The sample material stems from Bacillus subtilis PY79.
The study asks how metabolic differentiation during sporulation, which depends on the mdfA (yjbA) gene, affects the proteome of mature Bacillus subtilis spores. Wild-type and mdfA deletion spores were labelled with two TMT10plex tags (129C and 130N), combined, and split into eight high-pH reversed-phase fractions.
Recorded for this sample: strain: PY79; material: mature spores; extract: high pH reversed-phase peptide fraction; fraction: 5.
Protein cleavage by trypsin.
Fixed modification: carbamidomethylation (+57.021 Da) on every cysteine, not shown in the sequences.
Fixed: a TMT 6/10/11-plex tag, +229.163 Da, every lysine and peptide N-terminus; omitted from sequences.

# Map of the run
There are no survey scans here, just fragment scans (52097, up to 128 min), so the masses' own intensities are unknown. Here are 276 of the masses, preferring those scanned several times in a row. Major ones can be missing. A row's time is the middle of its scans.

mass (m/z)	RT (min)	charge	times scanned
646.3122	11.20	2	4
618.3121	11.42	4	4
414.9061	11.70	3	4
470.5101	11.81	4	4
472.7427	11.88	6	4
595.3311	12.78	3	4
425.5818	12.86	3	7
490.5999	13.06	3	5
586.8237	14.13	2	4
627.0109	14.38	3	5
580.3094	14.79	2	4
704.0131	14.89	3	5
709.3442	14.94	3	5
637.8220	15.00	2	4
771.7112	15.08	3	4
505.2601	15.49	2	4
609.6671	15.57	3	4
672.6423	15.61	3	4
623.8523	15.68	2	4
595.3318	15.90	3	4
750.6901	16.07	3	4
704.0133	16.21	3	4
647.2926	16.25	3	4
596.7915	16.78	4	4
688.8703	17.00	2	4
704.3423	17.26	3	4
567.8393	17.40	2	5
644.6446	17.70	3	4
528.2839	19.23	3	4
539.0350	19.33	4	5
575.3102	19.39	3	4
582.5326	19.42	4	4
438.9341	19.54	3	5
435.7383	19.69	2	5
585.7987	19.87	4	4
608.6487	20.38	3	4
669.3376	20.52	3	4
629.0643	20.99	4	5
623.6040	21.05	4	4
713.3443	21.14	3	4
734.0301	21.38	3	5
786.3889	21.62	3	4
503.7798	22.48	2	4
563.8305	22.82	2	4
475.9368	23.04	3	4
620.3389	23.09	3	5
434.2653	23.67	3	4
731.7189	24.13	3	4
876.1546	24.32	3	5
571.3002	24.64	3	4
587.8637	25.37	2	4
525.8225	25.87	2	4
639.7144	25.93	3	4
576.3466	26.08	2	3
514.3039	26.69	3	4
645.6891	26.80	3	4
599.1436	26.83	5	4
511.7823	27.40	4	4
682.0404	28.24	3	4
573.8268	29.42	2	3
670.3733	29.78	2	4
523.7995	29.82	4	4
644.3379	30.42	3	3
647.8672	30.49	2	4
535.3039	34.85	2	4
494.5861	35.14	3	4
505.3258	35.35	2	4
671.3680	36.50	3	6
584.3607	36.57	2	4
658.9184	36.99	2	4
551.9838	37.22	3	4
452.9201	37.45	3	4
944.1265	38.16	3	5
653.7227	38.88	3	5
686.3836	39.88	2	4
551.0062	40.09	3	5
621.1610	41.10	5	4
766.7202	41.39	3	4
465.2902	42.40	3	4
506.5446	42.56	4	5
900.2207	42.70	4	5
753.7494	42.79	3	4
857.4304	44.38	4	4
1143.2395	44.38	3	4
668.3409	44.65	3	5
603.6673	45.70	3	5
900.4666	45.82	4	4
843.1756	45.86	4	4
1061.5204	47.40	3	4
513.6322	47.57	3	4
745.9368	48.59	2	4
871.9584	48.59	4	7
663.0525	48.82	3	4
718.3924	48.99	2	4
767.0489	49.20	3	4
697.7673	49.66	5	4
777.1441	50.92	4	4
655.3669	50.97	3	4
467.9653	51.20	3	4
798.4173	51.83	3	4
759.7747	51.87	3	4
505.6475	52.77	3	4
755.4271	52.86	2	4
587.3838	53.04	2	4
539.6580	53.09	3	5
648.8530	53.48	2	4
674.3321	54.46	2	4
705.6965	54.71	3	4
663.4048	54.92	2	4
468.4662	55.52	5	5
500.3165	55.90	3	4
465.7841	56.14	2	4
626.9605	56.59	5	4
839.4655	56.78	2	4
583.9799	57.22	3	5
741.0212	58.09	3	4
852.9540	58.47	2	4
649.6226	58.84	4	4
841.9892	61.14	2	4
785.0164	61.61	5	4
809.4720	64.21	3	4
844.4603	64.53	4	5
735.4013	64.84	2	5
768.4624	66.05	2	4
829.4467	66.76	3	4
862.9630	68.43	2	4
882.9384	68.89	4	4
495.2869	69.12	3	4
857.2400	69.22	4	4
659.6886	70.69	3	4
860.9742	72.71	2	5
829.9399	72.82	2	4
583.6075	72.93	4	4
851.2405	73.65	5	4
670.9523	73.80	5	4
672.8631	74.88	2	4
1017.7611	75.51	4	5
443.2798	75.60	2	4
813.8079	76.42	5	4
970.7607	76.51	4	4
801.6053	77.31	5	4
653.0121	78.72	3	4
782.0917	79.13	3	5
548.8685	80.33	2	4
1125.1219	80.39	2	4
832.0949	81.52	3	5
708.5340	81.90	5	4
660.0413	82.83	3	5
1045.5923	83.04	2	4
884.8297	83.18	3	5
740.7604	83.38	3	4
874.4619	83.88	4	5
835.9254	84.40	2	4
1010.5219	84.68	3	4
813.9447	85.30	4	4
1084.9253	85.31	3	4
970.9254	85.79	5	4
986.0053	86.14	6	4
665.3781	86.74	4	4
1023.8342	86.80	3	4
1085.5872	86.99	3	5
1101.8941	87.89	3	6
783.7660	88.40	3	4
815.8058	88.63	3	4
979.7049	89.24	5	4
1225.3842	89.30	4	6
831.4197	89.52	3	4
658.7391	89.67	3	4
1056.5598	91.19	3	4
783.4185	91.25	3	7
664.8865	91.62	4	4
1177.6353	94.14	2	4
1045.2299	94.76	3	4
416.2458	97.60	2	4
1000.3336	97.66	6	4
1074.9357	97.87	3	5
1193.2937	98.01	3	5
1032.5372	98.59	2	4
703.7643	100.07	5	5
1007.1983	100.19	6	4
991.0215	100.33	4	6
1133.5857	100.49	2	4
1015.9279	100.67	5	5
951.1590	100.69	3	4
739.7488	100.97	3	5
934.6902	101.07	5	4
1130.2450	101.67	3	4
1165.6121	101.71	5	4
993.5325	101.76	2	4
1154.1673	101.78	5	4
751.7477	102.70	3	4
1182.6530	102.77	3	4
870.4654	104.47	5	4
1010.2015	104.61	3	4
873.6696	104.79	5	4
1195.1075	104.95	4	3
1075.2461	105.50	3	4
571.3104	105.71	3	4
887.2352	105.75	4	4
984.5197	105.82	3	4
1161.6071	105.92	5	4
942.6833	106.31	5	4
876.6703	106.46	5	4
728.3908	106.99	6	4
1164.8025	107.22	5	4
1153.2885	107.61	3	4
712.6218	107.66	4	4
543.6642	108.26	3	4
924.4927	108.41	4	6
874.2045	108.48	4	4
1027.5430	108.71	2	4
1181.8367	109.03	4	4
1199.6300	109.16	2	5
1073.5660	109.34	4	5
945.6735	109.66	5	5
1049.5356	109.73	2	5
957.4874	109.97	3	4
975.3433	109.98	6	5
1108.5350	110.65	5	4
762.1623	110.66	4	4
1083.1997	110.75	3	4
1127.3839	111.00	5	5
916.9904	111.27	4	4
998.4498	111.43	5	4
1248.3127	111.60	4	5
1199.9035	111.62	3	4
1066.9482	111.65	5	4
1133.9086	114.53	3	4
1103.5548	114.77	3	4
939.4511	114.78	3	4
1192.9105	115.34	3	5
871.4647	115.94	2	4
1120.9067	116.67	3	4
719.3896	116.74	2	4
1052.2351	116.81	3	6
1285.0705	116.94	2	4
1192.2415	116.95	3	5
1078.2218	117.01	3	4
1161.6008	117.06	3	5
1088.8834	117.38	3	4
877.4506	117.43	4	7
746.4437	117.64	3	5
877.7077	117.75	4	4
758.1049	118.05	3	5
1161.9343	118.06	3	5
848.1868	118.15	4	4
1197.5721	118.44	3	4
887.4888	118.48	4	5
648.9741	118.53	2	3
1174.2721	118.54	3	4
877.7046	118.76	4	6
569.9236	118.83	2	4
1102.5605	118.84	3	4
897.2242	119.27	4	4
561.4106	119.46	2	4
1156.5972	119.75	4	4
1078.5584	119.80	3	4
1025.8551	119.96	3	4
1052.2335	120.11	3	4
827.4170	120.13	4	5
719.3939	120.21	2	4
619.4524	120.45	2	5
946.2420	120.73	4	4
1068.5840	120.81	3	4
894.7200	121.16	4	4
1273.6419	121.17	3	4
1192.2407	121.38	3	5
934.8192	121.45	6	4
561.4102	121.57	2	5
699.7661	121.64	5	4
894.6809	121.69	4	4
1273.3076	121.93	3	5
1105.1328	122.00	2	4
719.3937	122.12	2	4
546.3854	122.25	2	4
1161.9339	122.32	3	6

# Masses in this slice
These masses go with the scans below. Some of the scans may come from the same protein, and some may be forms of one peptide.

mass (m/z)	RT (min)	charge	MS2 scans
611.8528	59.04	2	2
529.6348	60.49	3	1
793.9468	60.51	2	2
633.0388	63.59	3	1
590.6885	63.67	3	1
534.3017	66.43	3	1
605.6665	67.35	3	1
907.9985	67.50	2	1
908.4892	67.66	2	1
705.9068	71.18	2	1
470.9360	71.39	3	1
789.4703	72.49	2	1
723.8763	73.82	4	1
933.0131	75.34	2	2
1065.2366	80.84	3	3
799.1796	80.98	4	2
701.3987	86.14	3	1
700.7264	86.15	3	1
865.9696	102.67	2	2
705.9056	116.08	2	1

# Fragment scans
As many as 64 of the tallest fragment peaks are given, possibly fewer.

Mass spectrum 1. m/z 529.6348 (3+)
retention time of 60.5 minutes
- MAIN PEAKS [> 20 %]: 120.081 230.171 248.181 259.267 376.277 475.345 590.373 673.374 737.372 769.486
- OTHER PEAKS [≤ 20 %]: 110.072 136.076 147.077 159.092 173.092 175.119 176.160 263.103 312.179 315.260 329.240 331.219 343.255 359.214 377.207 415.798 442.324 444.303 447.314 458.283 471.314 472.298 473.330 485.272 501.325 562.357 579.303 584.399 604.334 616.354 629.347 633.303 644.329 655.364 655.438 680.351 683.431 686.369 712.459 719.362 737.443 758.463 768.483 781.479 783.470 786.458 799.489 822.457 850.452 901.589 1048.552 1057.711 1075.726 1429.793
Labelled peaks:
y1	376.277
y2	475.345
y3	590.373
y4	737.443
b1	377.207
b3	579.303
b4	680.351
b5	737.372
b6	850.452
b4-CH4SO	616.354
b5-CH4SO	673.374
b5-H2O	719.362
b6-CH4SO	786.458
b8-CH4SO	1048.552
a6	822.457
Imm-F	120.081
whole tag	230.171
Leading candidate: M[+15.9949]TTTGLFDVK (0.99)
Protein: Adenine deaminase (adeC, P39761)

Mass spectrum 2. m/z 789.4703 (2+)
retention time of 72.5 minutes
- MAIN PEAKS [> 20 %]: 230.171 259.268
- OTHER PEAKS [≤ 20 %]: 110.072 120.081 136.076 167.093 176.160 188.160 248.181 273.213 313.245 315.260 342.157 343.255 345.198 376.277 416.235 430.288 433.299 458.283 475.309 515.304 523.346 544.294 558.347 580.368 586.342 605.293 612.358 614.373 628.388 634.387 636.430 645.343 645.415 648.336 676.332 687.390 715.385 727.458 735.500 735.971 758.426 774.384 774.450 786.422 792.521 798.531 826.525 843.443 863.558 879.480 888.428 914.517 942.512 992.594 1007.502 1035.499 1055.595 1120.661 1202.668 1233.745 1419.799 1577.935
Labelled peaks:
y1	376.277
y2	523.346
y3	636.430
y4	735.500
y5	792.521
y6	863.558
y7	992.594
y8	1120.661
y9	1233.745
b1	345.198
b2	458.283
b3	586.342
b4	715.385
b5	786.422
b6	843.443
b7	942.512
b8	1055.595
b9	1202.668
a2	430.288
a3	558.347
a4	687.390
a5	758.426
a7	914.517
prec	1577.935
Imm-F	120.081
whole tag	230.171
Leading candidate: DLQEAGVLFK (0.99)
Protein: Valine--tRNA ligase (valS, Q05873)

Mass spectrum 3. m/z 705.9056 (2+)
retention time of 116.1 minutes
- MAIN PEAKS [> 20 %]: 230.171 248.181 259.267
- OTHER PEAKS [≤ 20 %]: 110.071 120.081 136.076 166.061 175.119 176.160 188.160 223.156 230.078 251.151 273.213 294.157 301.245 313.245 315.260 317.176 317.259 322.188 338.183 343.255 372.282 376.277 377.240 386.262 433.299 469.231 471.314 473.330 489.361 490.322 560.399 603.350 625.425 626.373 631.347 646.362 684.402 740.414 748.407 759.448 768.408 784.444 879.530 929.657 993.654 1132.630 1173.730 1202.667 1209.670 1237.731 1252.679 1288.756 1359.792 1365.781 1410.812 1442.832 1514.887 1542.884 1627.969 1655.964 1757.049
Labelled peaks:
y1	376.277
b1	377.240
b2	490.322
b4	748.407
prec	1410.812
Imm-F	120.081
whole tag	230.171
Leading candidate: FLEETWK (0.90)
Protein: Valine--tRNA ligase (valS, Q05873)

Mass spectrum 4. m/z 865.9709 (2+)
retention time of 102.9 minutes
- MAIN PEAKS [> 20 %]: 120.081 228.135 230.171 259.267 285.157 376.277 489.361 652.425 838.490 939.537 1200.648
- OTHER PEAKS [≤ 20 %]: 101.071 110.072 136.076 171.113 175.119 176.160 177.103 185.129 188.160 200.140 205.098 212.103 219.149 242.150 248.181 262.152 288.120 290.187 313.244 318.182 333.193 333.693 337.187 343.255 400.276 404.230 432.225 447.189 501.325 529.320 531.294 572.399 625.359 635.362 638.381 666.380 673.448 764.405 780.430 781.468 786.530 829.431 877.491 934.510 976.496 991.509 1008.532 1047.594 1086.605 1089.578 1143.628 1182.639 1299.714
Labelled peaks: none made
Leading candidate: unassigned

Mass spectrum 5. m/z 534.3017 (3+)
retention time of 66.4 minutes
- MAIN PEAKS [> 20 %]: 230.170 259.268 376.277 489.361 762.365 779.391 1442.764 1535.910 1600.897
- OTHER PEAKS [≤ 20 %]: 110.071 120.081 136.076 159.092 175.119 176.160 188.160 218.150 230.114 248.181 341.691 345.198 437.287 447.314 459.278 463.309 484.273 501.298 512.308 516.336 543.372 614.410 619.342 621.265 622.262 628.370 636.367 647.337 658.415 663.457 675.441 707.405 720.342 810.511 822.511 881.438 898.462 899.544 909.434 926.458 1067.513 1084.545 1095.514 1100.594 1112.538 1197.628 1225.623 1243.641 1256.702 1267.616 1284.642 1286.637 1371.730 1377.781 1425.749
Labelled peaks:
y1	376.277
y2	489.361
y3	675.441
y4	822.511
y6	1100.594
y7	1256.702
b1	345.198
b2	501.298
b4	779.391
b5	926.458
b6	1112.538
b7	1225.623
y3-NH3	658.415
b2-NH3	484.273
b3-NH3	647.337
b4-NH3	762.365
b5-NH3	909.434
b6-NH3	1095.514
a3	636.367
a5	898.462
a6	1084.545
a7	1197.628
prec	1600.897
Imm-F	120.081
Imm-Y	136.076
Imm-W	159.092
whole tag	230.170
Leading candidate: DRYDFWLK (0.99)
Protein: Valine--tRNA ligase (valS, Q05873)

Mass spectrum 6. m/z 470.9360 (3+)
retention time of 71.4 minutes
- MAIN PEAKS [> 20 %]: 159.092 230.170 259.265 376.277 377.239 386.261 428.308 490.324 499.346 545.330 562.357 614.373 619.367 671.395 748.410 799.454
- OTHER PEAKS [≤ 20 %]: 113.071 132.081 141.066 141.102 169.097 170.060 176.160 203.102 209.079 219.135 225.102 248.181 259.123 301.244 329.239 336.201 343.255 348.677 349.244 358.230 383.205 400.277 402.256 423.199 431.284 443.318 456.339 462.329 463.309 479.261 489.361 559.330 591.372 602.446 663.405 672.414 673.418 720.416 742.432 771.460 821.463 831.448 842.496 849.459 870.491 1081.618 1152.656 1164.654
The same neutral mass as scan 3, in a different charge state, but 45 min earlier. Recurring here: that scan's b1, b2, b4 and y1.
Labelled peaks:
y1	376.277
y2	562.357
y3	663.405
b1	377.239
b2	490.324
b3	619.367
b4	748.410
b5	849.459
y2-NH3	545.330
b5-H2O	831.448
a1	349.244
a2	462.329
a3	591.372
a4	720.416
a5	821.463
Imm-W	159.092
whole tag	230.170
Leading candidate: FLEETWK (0.90)
Protein: Valine--tRNA ligase (valS, Q05873)

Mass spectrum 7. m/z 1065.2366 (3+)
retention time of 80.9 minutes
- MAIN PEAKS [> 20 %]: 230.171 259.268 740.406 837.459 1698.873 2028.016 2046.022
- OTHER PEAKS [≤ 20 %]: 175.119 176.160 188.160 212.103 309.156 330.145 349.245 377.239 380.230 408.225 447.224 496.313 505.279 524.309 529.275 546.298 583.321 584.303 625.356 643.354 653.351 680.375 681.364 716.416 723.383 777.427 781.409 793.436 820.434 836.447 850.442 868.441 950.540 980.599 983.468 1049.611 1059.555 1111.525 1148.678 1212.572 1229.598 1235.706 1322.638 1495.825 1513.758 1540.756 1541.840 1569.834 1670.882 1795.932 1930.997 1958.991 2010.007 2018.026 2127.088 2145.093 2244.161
Labelled peaks:
y1	175.119
y5	546.298
y6	643.354
y7	740.406
y8	837.459
y9	950.540
y10	1049.611
y11	1148.678
y12	1235.706
y14	1495.825
b1	377.239
b2	524.309
b3	653.351
b5	781.409
b6	868.441
b7	983.468
b8	1111.525
b9	1212.572
b10	1569.834
b11	1698.873
b12	1795.932
b13	1958.991
b14	2046.022
b15	2145.093
b16	2244.161
y5-NH3	529.275
y7-NH3	723.383
y8-NH3	820.434
b14-H2O	2028.016
b15-H2O	2127.088
a1	349.245
a2	496.313
a3	625.356
a10	1541.840
a11	1670.882
a13	1930.997
a14	2018.026
prec-NH3³⁺	1059.555
int PN	212.103
int PPN	309.156
int PPNV	408.225
int PYSV	447.224
int PPPNV	505.279
int QTKE	716.416
whole tag	230.171
Leading candidate: FFEAGSDQTKEPYSVVIPPPNVTGR (0.99)
Protein: Valine--tRNA ligase (valS, Q05873)

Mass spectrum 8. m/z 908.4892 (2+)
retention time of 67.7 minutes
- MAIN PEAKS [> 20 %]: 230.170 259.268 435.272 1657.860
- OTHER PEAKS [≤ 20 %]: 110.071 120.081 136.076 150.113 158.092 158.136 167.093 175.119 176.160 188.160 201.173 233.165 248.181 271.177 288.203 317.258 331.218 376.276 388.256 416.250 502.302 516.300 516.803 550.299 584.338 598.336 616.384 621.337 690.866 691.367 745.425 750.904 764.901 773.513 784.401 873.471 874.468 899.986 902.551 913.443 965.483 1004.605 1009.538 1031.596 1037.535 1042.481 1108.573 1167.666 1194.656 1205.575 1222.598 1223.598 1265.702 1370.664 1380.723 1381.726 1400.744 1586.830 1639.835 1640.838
Labelled peaks:
y1	175.119
y2	288.203
y3	435.272
y4	550.299
y5	621.337
y6	784.401
y7	913.443
y8	1042.481
b1	416.250
b2	773.513
b3	902.551
b4	1031.596
b5	1194.656
b6	1265.702
b7	1380.723
b7²⁺	690.866
y1-NH3	158.092
y2-NH3	271.177
y9-H2O	1381.726
y9-H2O²⁺	691.367
a1	388.256
Imm-F	120.081
Imm-Y	136.076
whole tag	230.170
Leading candidate: WKEEYADFIR selected as M+1 (0.90)
Protein: Valine--tRNA ligase (valS, Q05873)

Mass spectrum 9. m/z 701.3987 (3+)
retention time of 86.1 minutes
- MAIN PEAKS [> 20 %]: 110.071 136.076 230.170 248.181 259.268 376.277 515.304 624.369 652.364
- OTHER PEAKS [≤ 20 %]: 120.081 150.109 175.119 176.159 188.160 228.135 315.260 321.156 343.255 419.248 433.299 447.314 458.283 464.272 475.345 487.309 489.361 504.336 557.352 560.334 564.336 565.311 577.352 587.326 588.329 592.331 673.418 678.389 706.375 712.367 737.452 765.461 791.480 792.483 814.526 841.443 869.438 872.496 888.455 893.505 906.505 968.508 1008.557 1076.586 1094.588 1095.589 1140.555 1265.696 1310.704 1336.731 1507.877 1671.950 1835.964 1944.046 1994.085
Labelled peaks:
y1	175.119
y4	565.311
y5	678.389
y6	791.480
y7	906.505
y9	1094.588
b1	343.255
b2	458.283
b3	515.304
b4	652.364
b7	893.505
y2-NH3	321.156
y9-H2O	1076.586
a1	315.260
a3	487.309
a4	624.369
Imm-H	110.071
Imm-Y	136.076
whole tag	230.170
y6 iso1	792.483
y9 iso1	1095.589
Leading candidate: IDGHLAGLSTDLINIYR selected as M+2 (0.99)
Protein: Adenine deaminase (adeC, P39761)

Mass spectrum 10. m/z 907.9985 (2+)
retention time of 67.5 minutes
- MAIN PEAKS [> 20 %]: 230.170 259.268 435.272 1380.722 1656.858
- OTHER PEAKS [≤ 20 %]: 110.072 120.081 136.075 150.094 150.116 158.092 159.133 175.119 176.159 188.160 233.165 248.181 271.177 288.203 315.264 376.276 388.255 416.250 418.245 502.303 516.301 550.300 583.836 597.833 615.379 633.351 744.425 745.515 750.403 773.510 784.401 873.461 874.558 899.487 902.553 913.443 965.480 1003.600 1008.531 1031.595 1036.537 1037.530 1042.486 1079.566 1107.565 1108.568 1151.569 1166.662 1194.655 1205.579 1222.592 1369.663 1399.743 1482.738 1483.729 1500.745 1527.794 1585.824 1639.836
Labelled peaks:
y1	175.119
y2	288.203
y3	435.272
y4	550.300
y6	784.401
y7	913.443
y8	1042.486
y9	1399.743
b1	416.250
b2	773.510
b3	902.553
b4	1031.595
b5	1194.655
b5²⁺	597.833
b6²⁺	633.351
b7	1380.722
b8	1527.794
y1-NH3	158.092
y2-NH3	271.177
y3-NH3	418.245
a1	388.255
a2	745.515
a3	874.558
a4	1003.600
a5	1166.662
prec-NH3²⁺	899.487
Imm-F	120.081
Imm-Y	136.075
whole tag	230.170
Leading candidate: WKEEYADFIR (0.99)
Protein: Valine--tRNA ligase (valS, Q05873)

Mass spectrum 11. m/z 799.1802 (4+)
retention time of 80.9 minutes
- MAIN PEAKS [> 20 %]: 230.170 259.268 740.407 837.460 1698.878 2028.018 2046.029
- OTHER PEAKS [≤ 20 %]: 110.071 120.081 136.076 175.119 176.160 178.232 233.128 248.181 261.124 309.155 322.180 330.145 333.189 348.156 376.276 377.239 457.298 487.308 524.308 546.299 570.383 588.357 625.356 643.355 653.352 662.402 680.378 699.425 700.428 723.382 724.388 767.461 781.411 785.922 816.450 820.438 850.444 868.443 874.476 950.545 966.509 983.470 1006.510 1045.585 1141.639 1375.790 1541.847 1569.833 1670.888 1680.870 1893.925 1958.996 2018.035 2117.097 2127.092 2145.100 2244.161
Same neutral mass as scan 7, in a different charge state and at about the same time. Recurring here: that scan's b15, b16, y1, y5, y6, y7, y8 and y9.
Labelled peaks:
y1	175.119
y3	333.189
y5	546.299
y6	643.355
y6²⁺	322.180
y7	740.407
y8	837.460
y9	950.545
b1	377.239
b2	524.308
b3	653.352
b4	724.388
b5	781.411
b6	868.443
b7	983.470
b10	1569.833
b11	1698.878
b13	1958.996
b14	2046.029
b15	2145.100
b16	2244.161
y7-NH3	723.382
y8-NH3	820.438
b11-H2O	1680.870
b14-H2O	2028.018
b15-H2O	2127.092
a3	625.356
a10	1541.847
a11	1670.888
a14	2018.035
a15	2117.097
int PY-CO	233.128
int PY	261.124
int PPN	309.155
int FEA-H2O	330.145
int FEA	348.156
int KE	487.308
int TKE	588.357
Imm-F	120.081
Imm-Y	136.076
whole tag	230.170
Leading candidate: FFEAGSDQTKEPYSVVIPPPNVTGR (0.99)
Protein: Valine--tRNA ligase (valS, Q05873)

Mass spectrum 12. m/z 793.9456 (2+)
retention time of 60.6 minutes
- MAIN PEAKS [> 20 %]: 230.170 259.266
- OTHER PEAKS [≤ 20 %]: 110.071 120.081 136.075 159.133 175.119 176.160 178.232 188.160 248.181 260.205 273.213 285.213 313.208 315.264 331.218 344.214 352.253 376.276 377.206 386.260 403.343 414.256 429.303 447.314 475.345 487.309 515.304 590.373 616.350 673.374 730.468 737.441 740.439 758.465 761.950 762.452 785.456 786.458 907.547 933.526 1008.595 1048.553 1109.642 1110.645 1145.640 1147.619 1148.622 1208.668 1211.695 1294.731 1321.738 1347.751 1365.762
The same neutral mass as scan 1, at another charge and at about the same time. Recurring here: that scan's b1, y1, y2, y3 and y4.
Labelled peaks:
y1	376.276
y2	475.345
y3	590.373
y4	737.441
y6	907.547
y7	1008.595
y8	1109.642
b1	377.206
b2-CH4SO	414.256
b3-CH4SO	515.304
b4-CH4SO	616.350
b5-CH4SO	673.374
b6-CH4SO	786.458
b7-CH4SO	933.526
b8-CH4SO	1048.553
b9-CH4SO	1147.619
prec-CH4SO²⁺	761.950
Imm-F	120.081
whole tag	230.170
b9-CH4SO iso1	1148.622
Leading candidate: M[+15.9949]TTTGLFDVK (0.90)
Protein: Adenine deaminase (adeC, P39761)

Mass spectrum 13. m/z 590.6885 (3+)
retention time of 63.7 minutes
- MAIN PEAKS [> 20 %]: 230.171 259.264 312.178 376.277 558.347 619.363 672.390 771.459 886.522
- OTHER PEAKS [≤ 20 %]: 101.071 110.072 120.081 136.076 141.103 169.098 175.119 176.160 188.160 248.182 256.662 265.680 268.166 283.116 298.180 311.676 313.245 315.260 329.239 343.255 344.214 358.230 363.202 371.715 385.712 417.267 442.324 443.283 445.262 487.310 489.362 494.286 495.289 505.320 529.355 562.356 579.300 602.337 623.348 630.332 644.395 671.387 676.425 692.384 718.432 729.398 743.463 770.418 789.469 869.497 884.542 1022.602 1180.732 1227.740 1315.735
Labelled peaks:
y1	376.277
y2	505.320
y3	619.363
y4	718.432
y5	789.469
y6	886.522
b1	344.214
b2	445.262
b3	558.347
b4	672.390
b5	771.459
b6	884.542
y2-H2O	487.310
y3-NH3	602.337
y6-NH3	869.497
a2	417.267
a4	644.395
a5	743.463
int PA-CO	141.103
int PA	169.098
int PAV	268.166
whole tag	230.171
Leading candidate: NTLNVLPAVNEK (0.99)
Protein: Adenine deaminase (adeC, P39761)

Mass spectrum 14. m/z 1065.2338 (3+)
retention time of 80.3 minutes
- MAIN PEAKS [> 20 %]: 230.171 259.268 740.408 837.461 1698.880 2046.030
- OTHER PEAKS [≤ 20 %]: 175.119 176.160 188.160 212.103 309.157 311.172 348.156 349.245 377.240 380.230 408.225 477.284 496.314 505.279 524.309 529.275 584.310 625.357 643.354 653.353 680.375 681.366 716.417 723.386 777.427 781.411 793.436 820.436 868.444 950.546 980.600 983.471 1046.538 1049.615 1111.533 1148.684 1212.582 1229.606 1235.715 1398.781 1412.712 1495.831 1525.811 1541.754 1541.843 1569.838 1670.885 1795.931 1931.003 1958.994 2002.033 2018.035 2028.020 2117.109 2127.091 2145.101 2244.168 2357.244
Same precursor as scan 7. Recurring here: that scan's y6, y7, y8, y9, y10, y11, y12 and y14.
Labelled peaks:
y1	175.119
y6	643.354
y7	740.408
y8	837.461
y9	950.546
y10	1049.615
y11	1148.684
y12	1235.715
y13	1398.781
y14	1495.831
b1	377.240
b2	524.309
b3	653.353
b5	781.411
b6	868.444
b7	983.471
b8	1111.533
b9	1212.582
b10	1569.838
b11	1698.880
b12	1795.931
b13	1958.994
b14	2046.030
b15	2145.101
b16	2244.168
b17	2357.244
y5-NH3	529.275
y7-NH3	723.386
y8-NH3	820.436
b14-H2O	2028.020
b15-H2O	2127.091
a1	349.245
a2	496.314
a3	625.357
a10	1541.843
a11	1670.885
a13	1931.003
a14	2018.035
a15	2117.109
int PN	212.103
int PPN	309.157
int PNV	311.172
int FEA	348.156
int PPNV	408.225
int PPPNV	505.279
int QTKE	716.417
whole tag	230.171
Leading candidate: FFEAGSDQTKEPYSVVIPPPNVTGR (0.99)
Protein: Valine--tRNA ligase (valS, Q05873)

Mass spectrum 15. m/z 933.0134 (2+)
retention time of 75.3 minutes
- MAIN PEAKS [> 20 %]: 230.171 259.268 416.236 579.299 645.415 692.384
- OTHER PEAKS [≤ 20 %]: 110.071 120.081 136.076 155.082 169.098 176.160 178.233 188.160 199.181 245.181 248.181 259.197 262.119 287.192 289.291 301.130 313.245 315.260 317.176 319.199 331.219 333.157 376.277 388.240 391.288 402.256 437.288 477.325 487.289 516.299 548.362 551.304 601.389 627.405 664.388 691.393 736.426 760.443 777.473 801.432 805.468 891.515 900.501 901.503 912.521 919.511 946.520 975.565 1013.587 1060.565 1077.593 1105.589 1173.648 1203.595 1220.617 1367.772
Labelled peaks:
y1	376.277
y2	477.325
y3	548.362
y4	645.415
y5	760.443
y6	946.520
y7	1060.565
y8	1173.648
b1	287.192
b2	416.236
b3	579.299
b4	692.384
b5	805.468
b6	919.511
b7	1105.589
b8	1220.617
y4-H2O	627.405
b6-H2O	901.503
b8-NH3	1203.595
a1	259.197
a2	388.240
a3	551.304
a4	664.388
a5	777.473
a6	891.515
a7	1077.593
int PA	169.098
int NW	301.130
Imm-Y	136.076
whole tag	230.171
Leading candidate: GEYIINWDPATK (0.99)
Protein: Valine--tRNA ligase (valS, Q05873)

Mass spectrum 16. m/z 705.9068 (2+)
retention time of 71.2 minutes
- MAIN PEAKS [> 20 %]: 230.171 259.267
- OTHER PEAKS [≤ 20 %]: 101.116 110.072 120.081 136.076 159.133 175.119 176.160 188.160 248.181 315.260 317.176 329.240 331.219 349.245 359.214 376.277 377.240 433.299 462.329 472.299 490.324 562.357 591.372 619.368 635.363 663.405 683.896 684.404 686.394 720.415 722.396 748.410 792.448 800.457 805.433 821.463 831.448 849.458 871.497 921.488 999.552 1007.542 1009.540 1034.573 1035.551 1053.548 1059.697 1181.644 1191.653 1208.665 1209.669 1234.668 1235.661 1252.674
The same precursor as scan 3, but 45 min earlier. The peaks in common include scan 3's b1, b2, b4 and y1.
Labelled peaks:
y1	376.277
y2	562.357
y3	663.405
y4	792.448
y5	921.488
y6	1034.573
b1	377.240
b2	490.324
b3	619.368
b4	748.410
b5	849.458
b5-H2O	831.448
a1	349.245
a2	462.329
a3	591.372
a4	720.415
a5	821.463
Imm-F	120.081
whole tag	230.171
Leading candidate: FLEETWK (0.99)
Protein: Valine--tRNA ligase (valS, Q05873)

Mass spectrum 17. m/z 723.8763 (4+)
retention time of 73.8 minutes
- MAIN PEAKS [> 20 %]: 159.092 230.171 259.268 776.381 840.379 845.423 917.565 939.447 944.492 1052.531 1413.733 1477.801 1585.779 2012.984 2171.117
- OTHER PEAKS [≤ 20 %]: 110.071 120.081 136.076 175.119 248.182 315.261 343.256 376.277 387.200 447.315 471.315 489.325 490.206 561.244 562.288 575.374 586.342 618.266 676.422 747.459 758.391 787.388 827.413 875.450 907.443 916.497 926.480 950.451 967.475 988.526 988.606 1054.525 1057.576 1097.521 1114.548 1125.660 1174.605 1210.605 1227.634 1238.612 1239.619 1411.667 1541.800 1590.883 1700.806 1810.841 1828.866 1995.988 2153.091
Labelled peaks:
y1	376.277
y2	447.315
y3	575.374
y4	676.422
y5	747.459
y7	917.565
y8	988.606
y9	1125.660
y13	1541.800
b3	562.288
b5	840.379
b6	939.447
b7	1052.531
b8	1238.612
y13-CH4SO	1477.801
y14-CH4SO	1590.883
b5-CH4SO	776.381
b6-CH4SO	875.450
Imm-H	110.071
Imm-Y	136.076
Imm-W	159.092
whole tag	230.171
b8 iso1	1239.619
Leading candidate: M[+15.9949]QGYDVLWLPGM[+15.9949]DHAGIATQAK (0.99)
Protein: Valine--tRNA ligase (valS, Q05873)

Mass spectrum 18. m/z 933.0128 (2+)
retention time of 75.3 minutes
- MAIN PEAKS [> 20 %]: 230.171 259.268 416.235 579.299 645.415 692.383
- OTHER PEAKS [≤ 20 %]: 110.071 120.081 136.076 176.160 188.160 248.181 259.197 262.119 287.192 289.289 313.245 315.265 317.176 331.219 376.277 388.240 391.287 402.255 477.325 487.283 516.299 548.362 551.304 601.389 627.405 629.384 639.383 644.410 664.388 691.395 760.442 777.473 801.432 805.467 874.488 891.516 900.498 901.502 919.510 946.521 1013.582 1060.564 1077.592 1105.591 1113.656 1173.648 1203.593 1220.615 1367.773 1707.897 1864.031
Same precursor as scan 15 and at about the same time. Recurring here: scan 15's y1, y2, y3, y4, y5, y6, y7 and y8.
Labelled peaks:
y1	376.277
y2	477.325
y3	548.362
y4	645.415
y5	760.442
y6	946.521
y7	1060.564
y8	1173.648
b1	287.192
b2	416.235
b3	579.299
b4	692.383
b5	805.467
b6	919.510
b7	1105.591
b8	1220.615
y4-H2O	627.405
b6-H2O	901.502
b8-NH3	1203.593
a1	259.197
a2	388.240
a3	551.304
a4	664.388
a5	777.473
a6	891.516
a7	1077.592
Imm-Y	136.076
whole tag	230.171
Leading candidate: GEYIINWDPATK (0.99)
Protein: Valine--tRNA ligase (valS, Q05873)

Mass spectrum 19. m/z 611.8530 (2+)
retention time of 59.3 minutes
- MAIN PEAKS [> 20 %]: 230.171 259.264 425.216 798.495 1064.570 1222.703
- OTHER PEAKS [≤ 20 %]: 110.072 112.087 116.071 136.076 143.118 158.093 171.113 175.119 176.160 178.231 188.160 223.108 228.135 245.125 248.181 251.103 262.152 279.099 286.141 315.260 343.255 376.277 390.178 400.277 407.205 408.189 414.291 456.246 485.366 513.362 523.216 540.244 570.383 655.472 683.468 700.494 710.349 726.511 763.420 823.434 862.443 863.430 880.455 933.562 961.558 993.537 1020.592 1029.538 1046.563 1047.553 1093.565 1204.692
Labelled peaks:
y1	175.119
y2	262.152
y3	425.216
y4	540.244
y6	710.349
y7	823.434
y8	880.455
b1	343.255
b2	400.277
b3	513.362
b4	570.383
b5	683.468
b6	798.495
b7	961.558
y1-NH3	158.093
y2-NH3	245.125
y3-H2O	407.205
y3-NH3	408.189
y4-NH3	523.216
y8-H2O	862.443
y8-NH3	863.430
a1	315.260
a3	485.366
a5	655.472
a7	933.562
prec	1222.703
int GL-CO	143.118
int GL	171.113
int YS-CO	223.108
int GLG	228.135
int YS	251.103
int DY	279.099
int GLD	286.141
Imm-R-NH3	112.087
Imm-Y	136.076
whole tag	230.171
Leading candidate: LGLGLDYSR (0.99)
Protein: Valine--tRNA ligase (valS, Q05873)

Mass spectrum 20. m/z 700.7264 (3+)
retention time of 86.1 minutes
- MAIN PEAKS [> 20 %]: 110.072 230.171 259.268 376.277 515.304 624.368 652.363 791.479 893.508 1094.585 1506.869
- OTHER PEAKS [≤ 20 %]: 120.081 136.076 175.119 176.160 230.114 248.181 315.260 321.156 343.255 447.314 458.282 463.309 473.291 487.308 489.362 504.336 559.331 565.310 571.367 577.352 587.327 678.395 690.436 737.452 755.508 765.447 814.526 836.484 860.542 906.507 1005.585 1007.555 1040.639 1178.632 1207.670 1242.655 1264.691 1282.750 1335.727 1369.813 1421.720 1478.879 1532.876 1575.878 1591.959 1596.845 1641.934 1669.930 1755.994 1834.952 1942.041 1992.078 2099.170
Labelled peaks:
y1	175.119
y4	565.310
y5	678.395
y6	791.479
y7	906.507
y8	1007.555
y9	1094.585
y10	1207.670
y11	1264.691
y12	1335.727
b1	343.255
b2	458.282
b3	515.304
b4	652.363
b5	765.447
b6	836.484
b7	893.508
y2-NH3	321.156
a1	315.260
a3	487.308
a4	624.368
a5	737.452
Imm-H	110.072
Imm-Y	136.076
whole tag	230.171
Leading candidate: IDGHLAGLSTDLINIYR (0.99)
Protein: Adenine deaminase (adeC, P39761)

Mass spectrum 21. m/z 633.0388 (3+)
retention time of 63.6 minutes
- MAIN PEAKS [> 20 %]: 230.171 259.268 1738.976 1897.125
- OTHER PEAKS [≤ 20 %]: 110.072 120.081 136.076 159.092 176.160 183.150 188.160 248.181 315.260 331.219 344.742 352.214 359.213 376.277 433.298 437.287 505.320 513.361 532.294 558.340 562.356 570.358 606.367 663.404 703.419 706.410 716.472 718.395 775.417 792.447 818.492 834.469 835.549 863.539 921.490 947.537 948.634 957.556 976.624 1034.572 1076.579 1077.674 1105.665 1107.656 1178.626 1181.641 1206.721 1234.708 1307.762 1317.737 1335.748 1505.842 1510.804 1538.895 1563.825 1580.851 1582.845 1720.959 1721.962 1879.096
Compared with scan 16, the neutral mass is about 486.30 Da heavier. Recurring here: that scan's y1, y2, y3, y4, y5 and y6. Shifted by that mass: scan 16's b1 to 863.539 (b3 here), b2 to 976.624 (b4 here), b3 to 1105.665 (b5 here), b4 to 1234.708 (b6 here), b5 to 1335.748 (b7 here).
Labelled peaks:
y1	376.277
y2	562.356
y3	663.404
y4	792.447
y5	921.490
y6	1034.572
y7	1181.641
y8	1538.895
b1	359.213
b2	716.472
b3	863.539
b4	976.624
b5	1105.665
b6	1234.708
b7	1335.748
y4-NH3	775.417
b7-H2O	1317.737
a1	331.219
a3	835.549
a4	948.634
a5	1077.674
a6	1206.721
a7	1307.762
Imm-F	120.081
Imm-W	159.092
whole tag	230.171
Leading candidate: EKFLEETWK (0.99)
Protein: Valine--tRNA ligase (valS, Q05873)

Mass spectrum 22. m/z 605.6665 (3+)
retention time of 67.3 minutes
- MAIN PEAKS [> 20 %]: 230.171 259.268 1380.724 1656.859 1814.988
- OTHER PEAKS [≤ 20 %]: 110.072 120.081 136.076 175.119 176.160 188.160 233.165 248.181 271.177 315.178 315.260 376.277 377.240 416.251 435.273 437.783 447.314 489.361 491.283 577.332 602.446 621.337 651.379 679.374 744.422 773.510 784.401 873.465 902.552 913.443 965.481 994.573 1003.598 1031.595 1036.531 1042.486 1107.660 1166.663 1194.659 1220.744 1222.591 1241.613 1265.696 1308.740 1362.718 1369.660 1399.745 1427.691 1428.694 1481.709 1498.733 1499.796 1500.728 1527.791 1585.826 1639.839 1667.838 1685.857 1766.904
Same neutral mass as scan 10, at another charge and at about the same time. The peaks in common include that scan's b7, b8, y1, y3, y6, y7, y8 and y9.
Labelled peaks:
y1	175.119
y3	435.273
y5	621.337
y6	784.401
y7	913.443
y8	1042.486
y9	1399.745
b1	416.251
b2	773.510
b3	902.552
b4	1031.595
b5	1194.659
b6	1265.696
b7	1380.724
b8	1527.791
y2-NH3	271.177
b7-H2O	1362.718
a4	1003.598
a5	1166.663
a8	1499.796
prec	1814.988
Imm-F	120.081
Imm-Y	136.076
whole tag	230.171
Leading candidate: WKEEYADFIR (0.99)
Protein: Valine--tRNA ligase (valS, Q05873)

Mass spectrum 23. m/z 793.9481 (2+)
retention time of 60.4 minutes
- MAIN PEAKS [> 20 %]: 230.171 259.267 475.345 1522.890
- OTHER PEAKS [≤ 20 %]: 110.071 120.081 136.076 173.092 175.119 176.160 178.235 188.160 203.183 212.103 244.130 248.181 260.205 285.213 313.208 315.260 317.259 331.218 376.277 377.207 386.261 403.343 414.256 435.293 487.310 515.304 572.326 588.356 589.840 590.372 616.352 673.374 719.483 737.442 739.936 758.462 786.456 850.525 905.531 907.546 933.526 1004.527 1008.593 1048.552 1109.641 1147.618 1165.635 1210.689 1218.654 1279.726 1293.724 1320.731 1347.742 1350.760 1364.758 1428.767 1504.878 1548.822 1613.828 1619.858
Same neutral mass as scan 1, at another charge and at about the same time. Recurring here: scan 1's b1, y1, y2, y3 and y4.
Labelled peaks:
y1	376.277
y2	475.345
y3	590.372
y4	737.442
y5	850.525
y6	907.546
y7	1008.593
y8	1109.641
y9	1210.689
b1	377.207
b2-CH4SO	414.256
b3-CH4SO	515.304
b4-CH4SO	616.352
b5-CH4SO	673.374
b6-CH4SO	786.456
b7-CH4SO	933.526
b8-CH4SO	1048.552
b9-CH4SO	1147.618
Imm-F	120.081
whole tag	230.171
Leading candidate: M[+15.9949]TTTGLFDVK (0.99)
Protein: Adenine deaminase (adeC, P39761)

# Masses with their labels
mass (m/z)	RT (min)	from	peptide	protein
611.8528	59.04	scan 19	LGLGLDYSR	valS
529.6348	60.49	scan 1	M[+15.9949]TTTGLFDVK	adeC
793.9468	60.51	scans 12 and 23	M[+15.9949]TTTGLFDVK	adeC
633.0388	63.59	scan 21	EKFLEETWK	valS
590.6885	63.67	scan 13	NTLNVLPAVNEK	adeC
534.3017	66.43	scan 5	DRYDFWLK	valS
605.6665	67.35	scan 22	WKEEYADFIR	valS
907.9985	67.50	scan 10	WKEEYADFIR	valS
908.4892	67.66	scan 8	WKEEYADFIR selected as M+1	valS
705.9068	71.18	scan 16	FLEETWK	valS
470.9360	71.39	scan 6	FLEETWK	valS
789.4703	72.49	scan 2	DLQEAGVLFK	valS
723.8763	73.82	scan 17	M[+15.9949]QGYDVLWLPGM[+15.9949]DHAGIATQAK	valS
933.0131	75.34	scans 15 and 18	GEYIINWDPATK	valS
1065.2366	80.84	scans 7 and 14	FFEAGSDQTKEPYSVVIPPPNVTGR	valS
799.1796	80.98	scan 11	FFEAGSDQTKEPYSVVIPPPNVTGR	valS
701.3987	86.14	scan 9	IDGHLAGLSTDLINIYR selected as M+2	adeC
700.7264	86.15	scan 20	IDGHLAGLSTDLINIYR	adeC
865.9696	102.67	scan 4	unknown	-
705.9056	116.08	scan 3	FLEETWK	valS

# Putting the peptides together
- Scans 1, 9, 12, 13, 20 and 23: 3 peptides of Adenine deaminase (adeC, P39761). These scans cover residues 197-213, 249-260 and 560-569 of its 577 residues.
- Scans 2, 3, 5, 6, 7, 8, 10, 11, 14, 15, 16, 17, 18, 19, 21 and 22: 9 peptides of Valine--tRNA ligase (valS, Q05873). These scans cover residues 20-27, 30-54, 75-96, 114-132, 138-146, 175-186 and 329-338 of its 880 residues.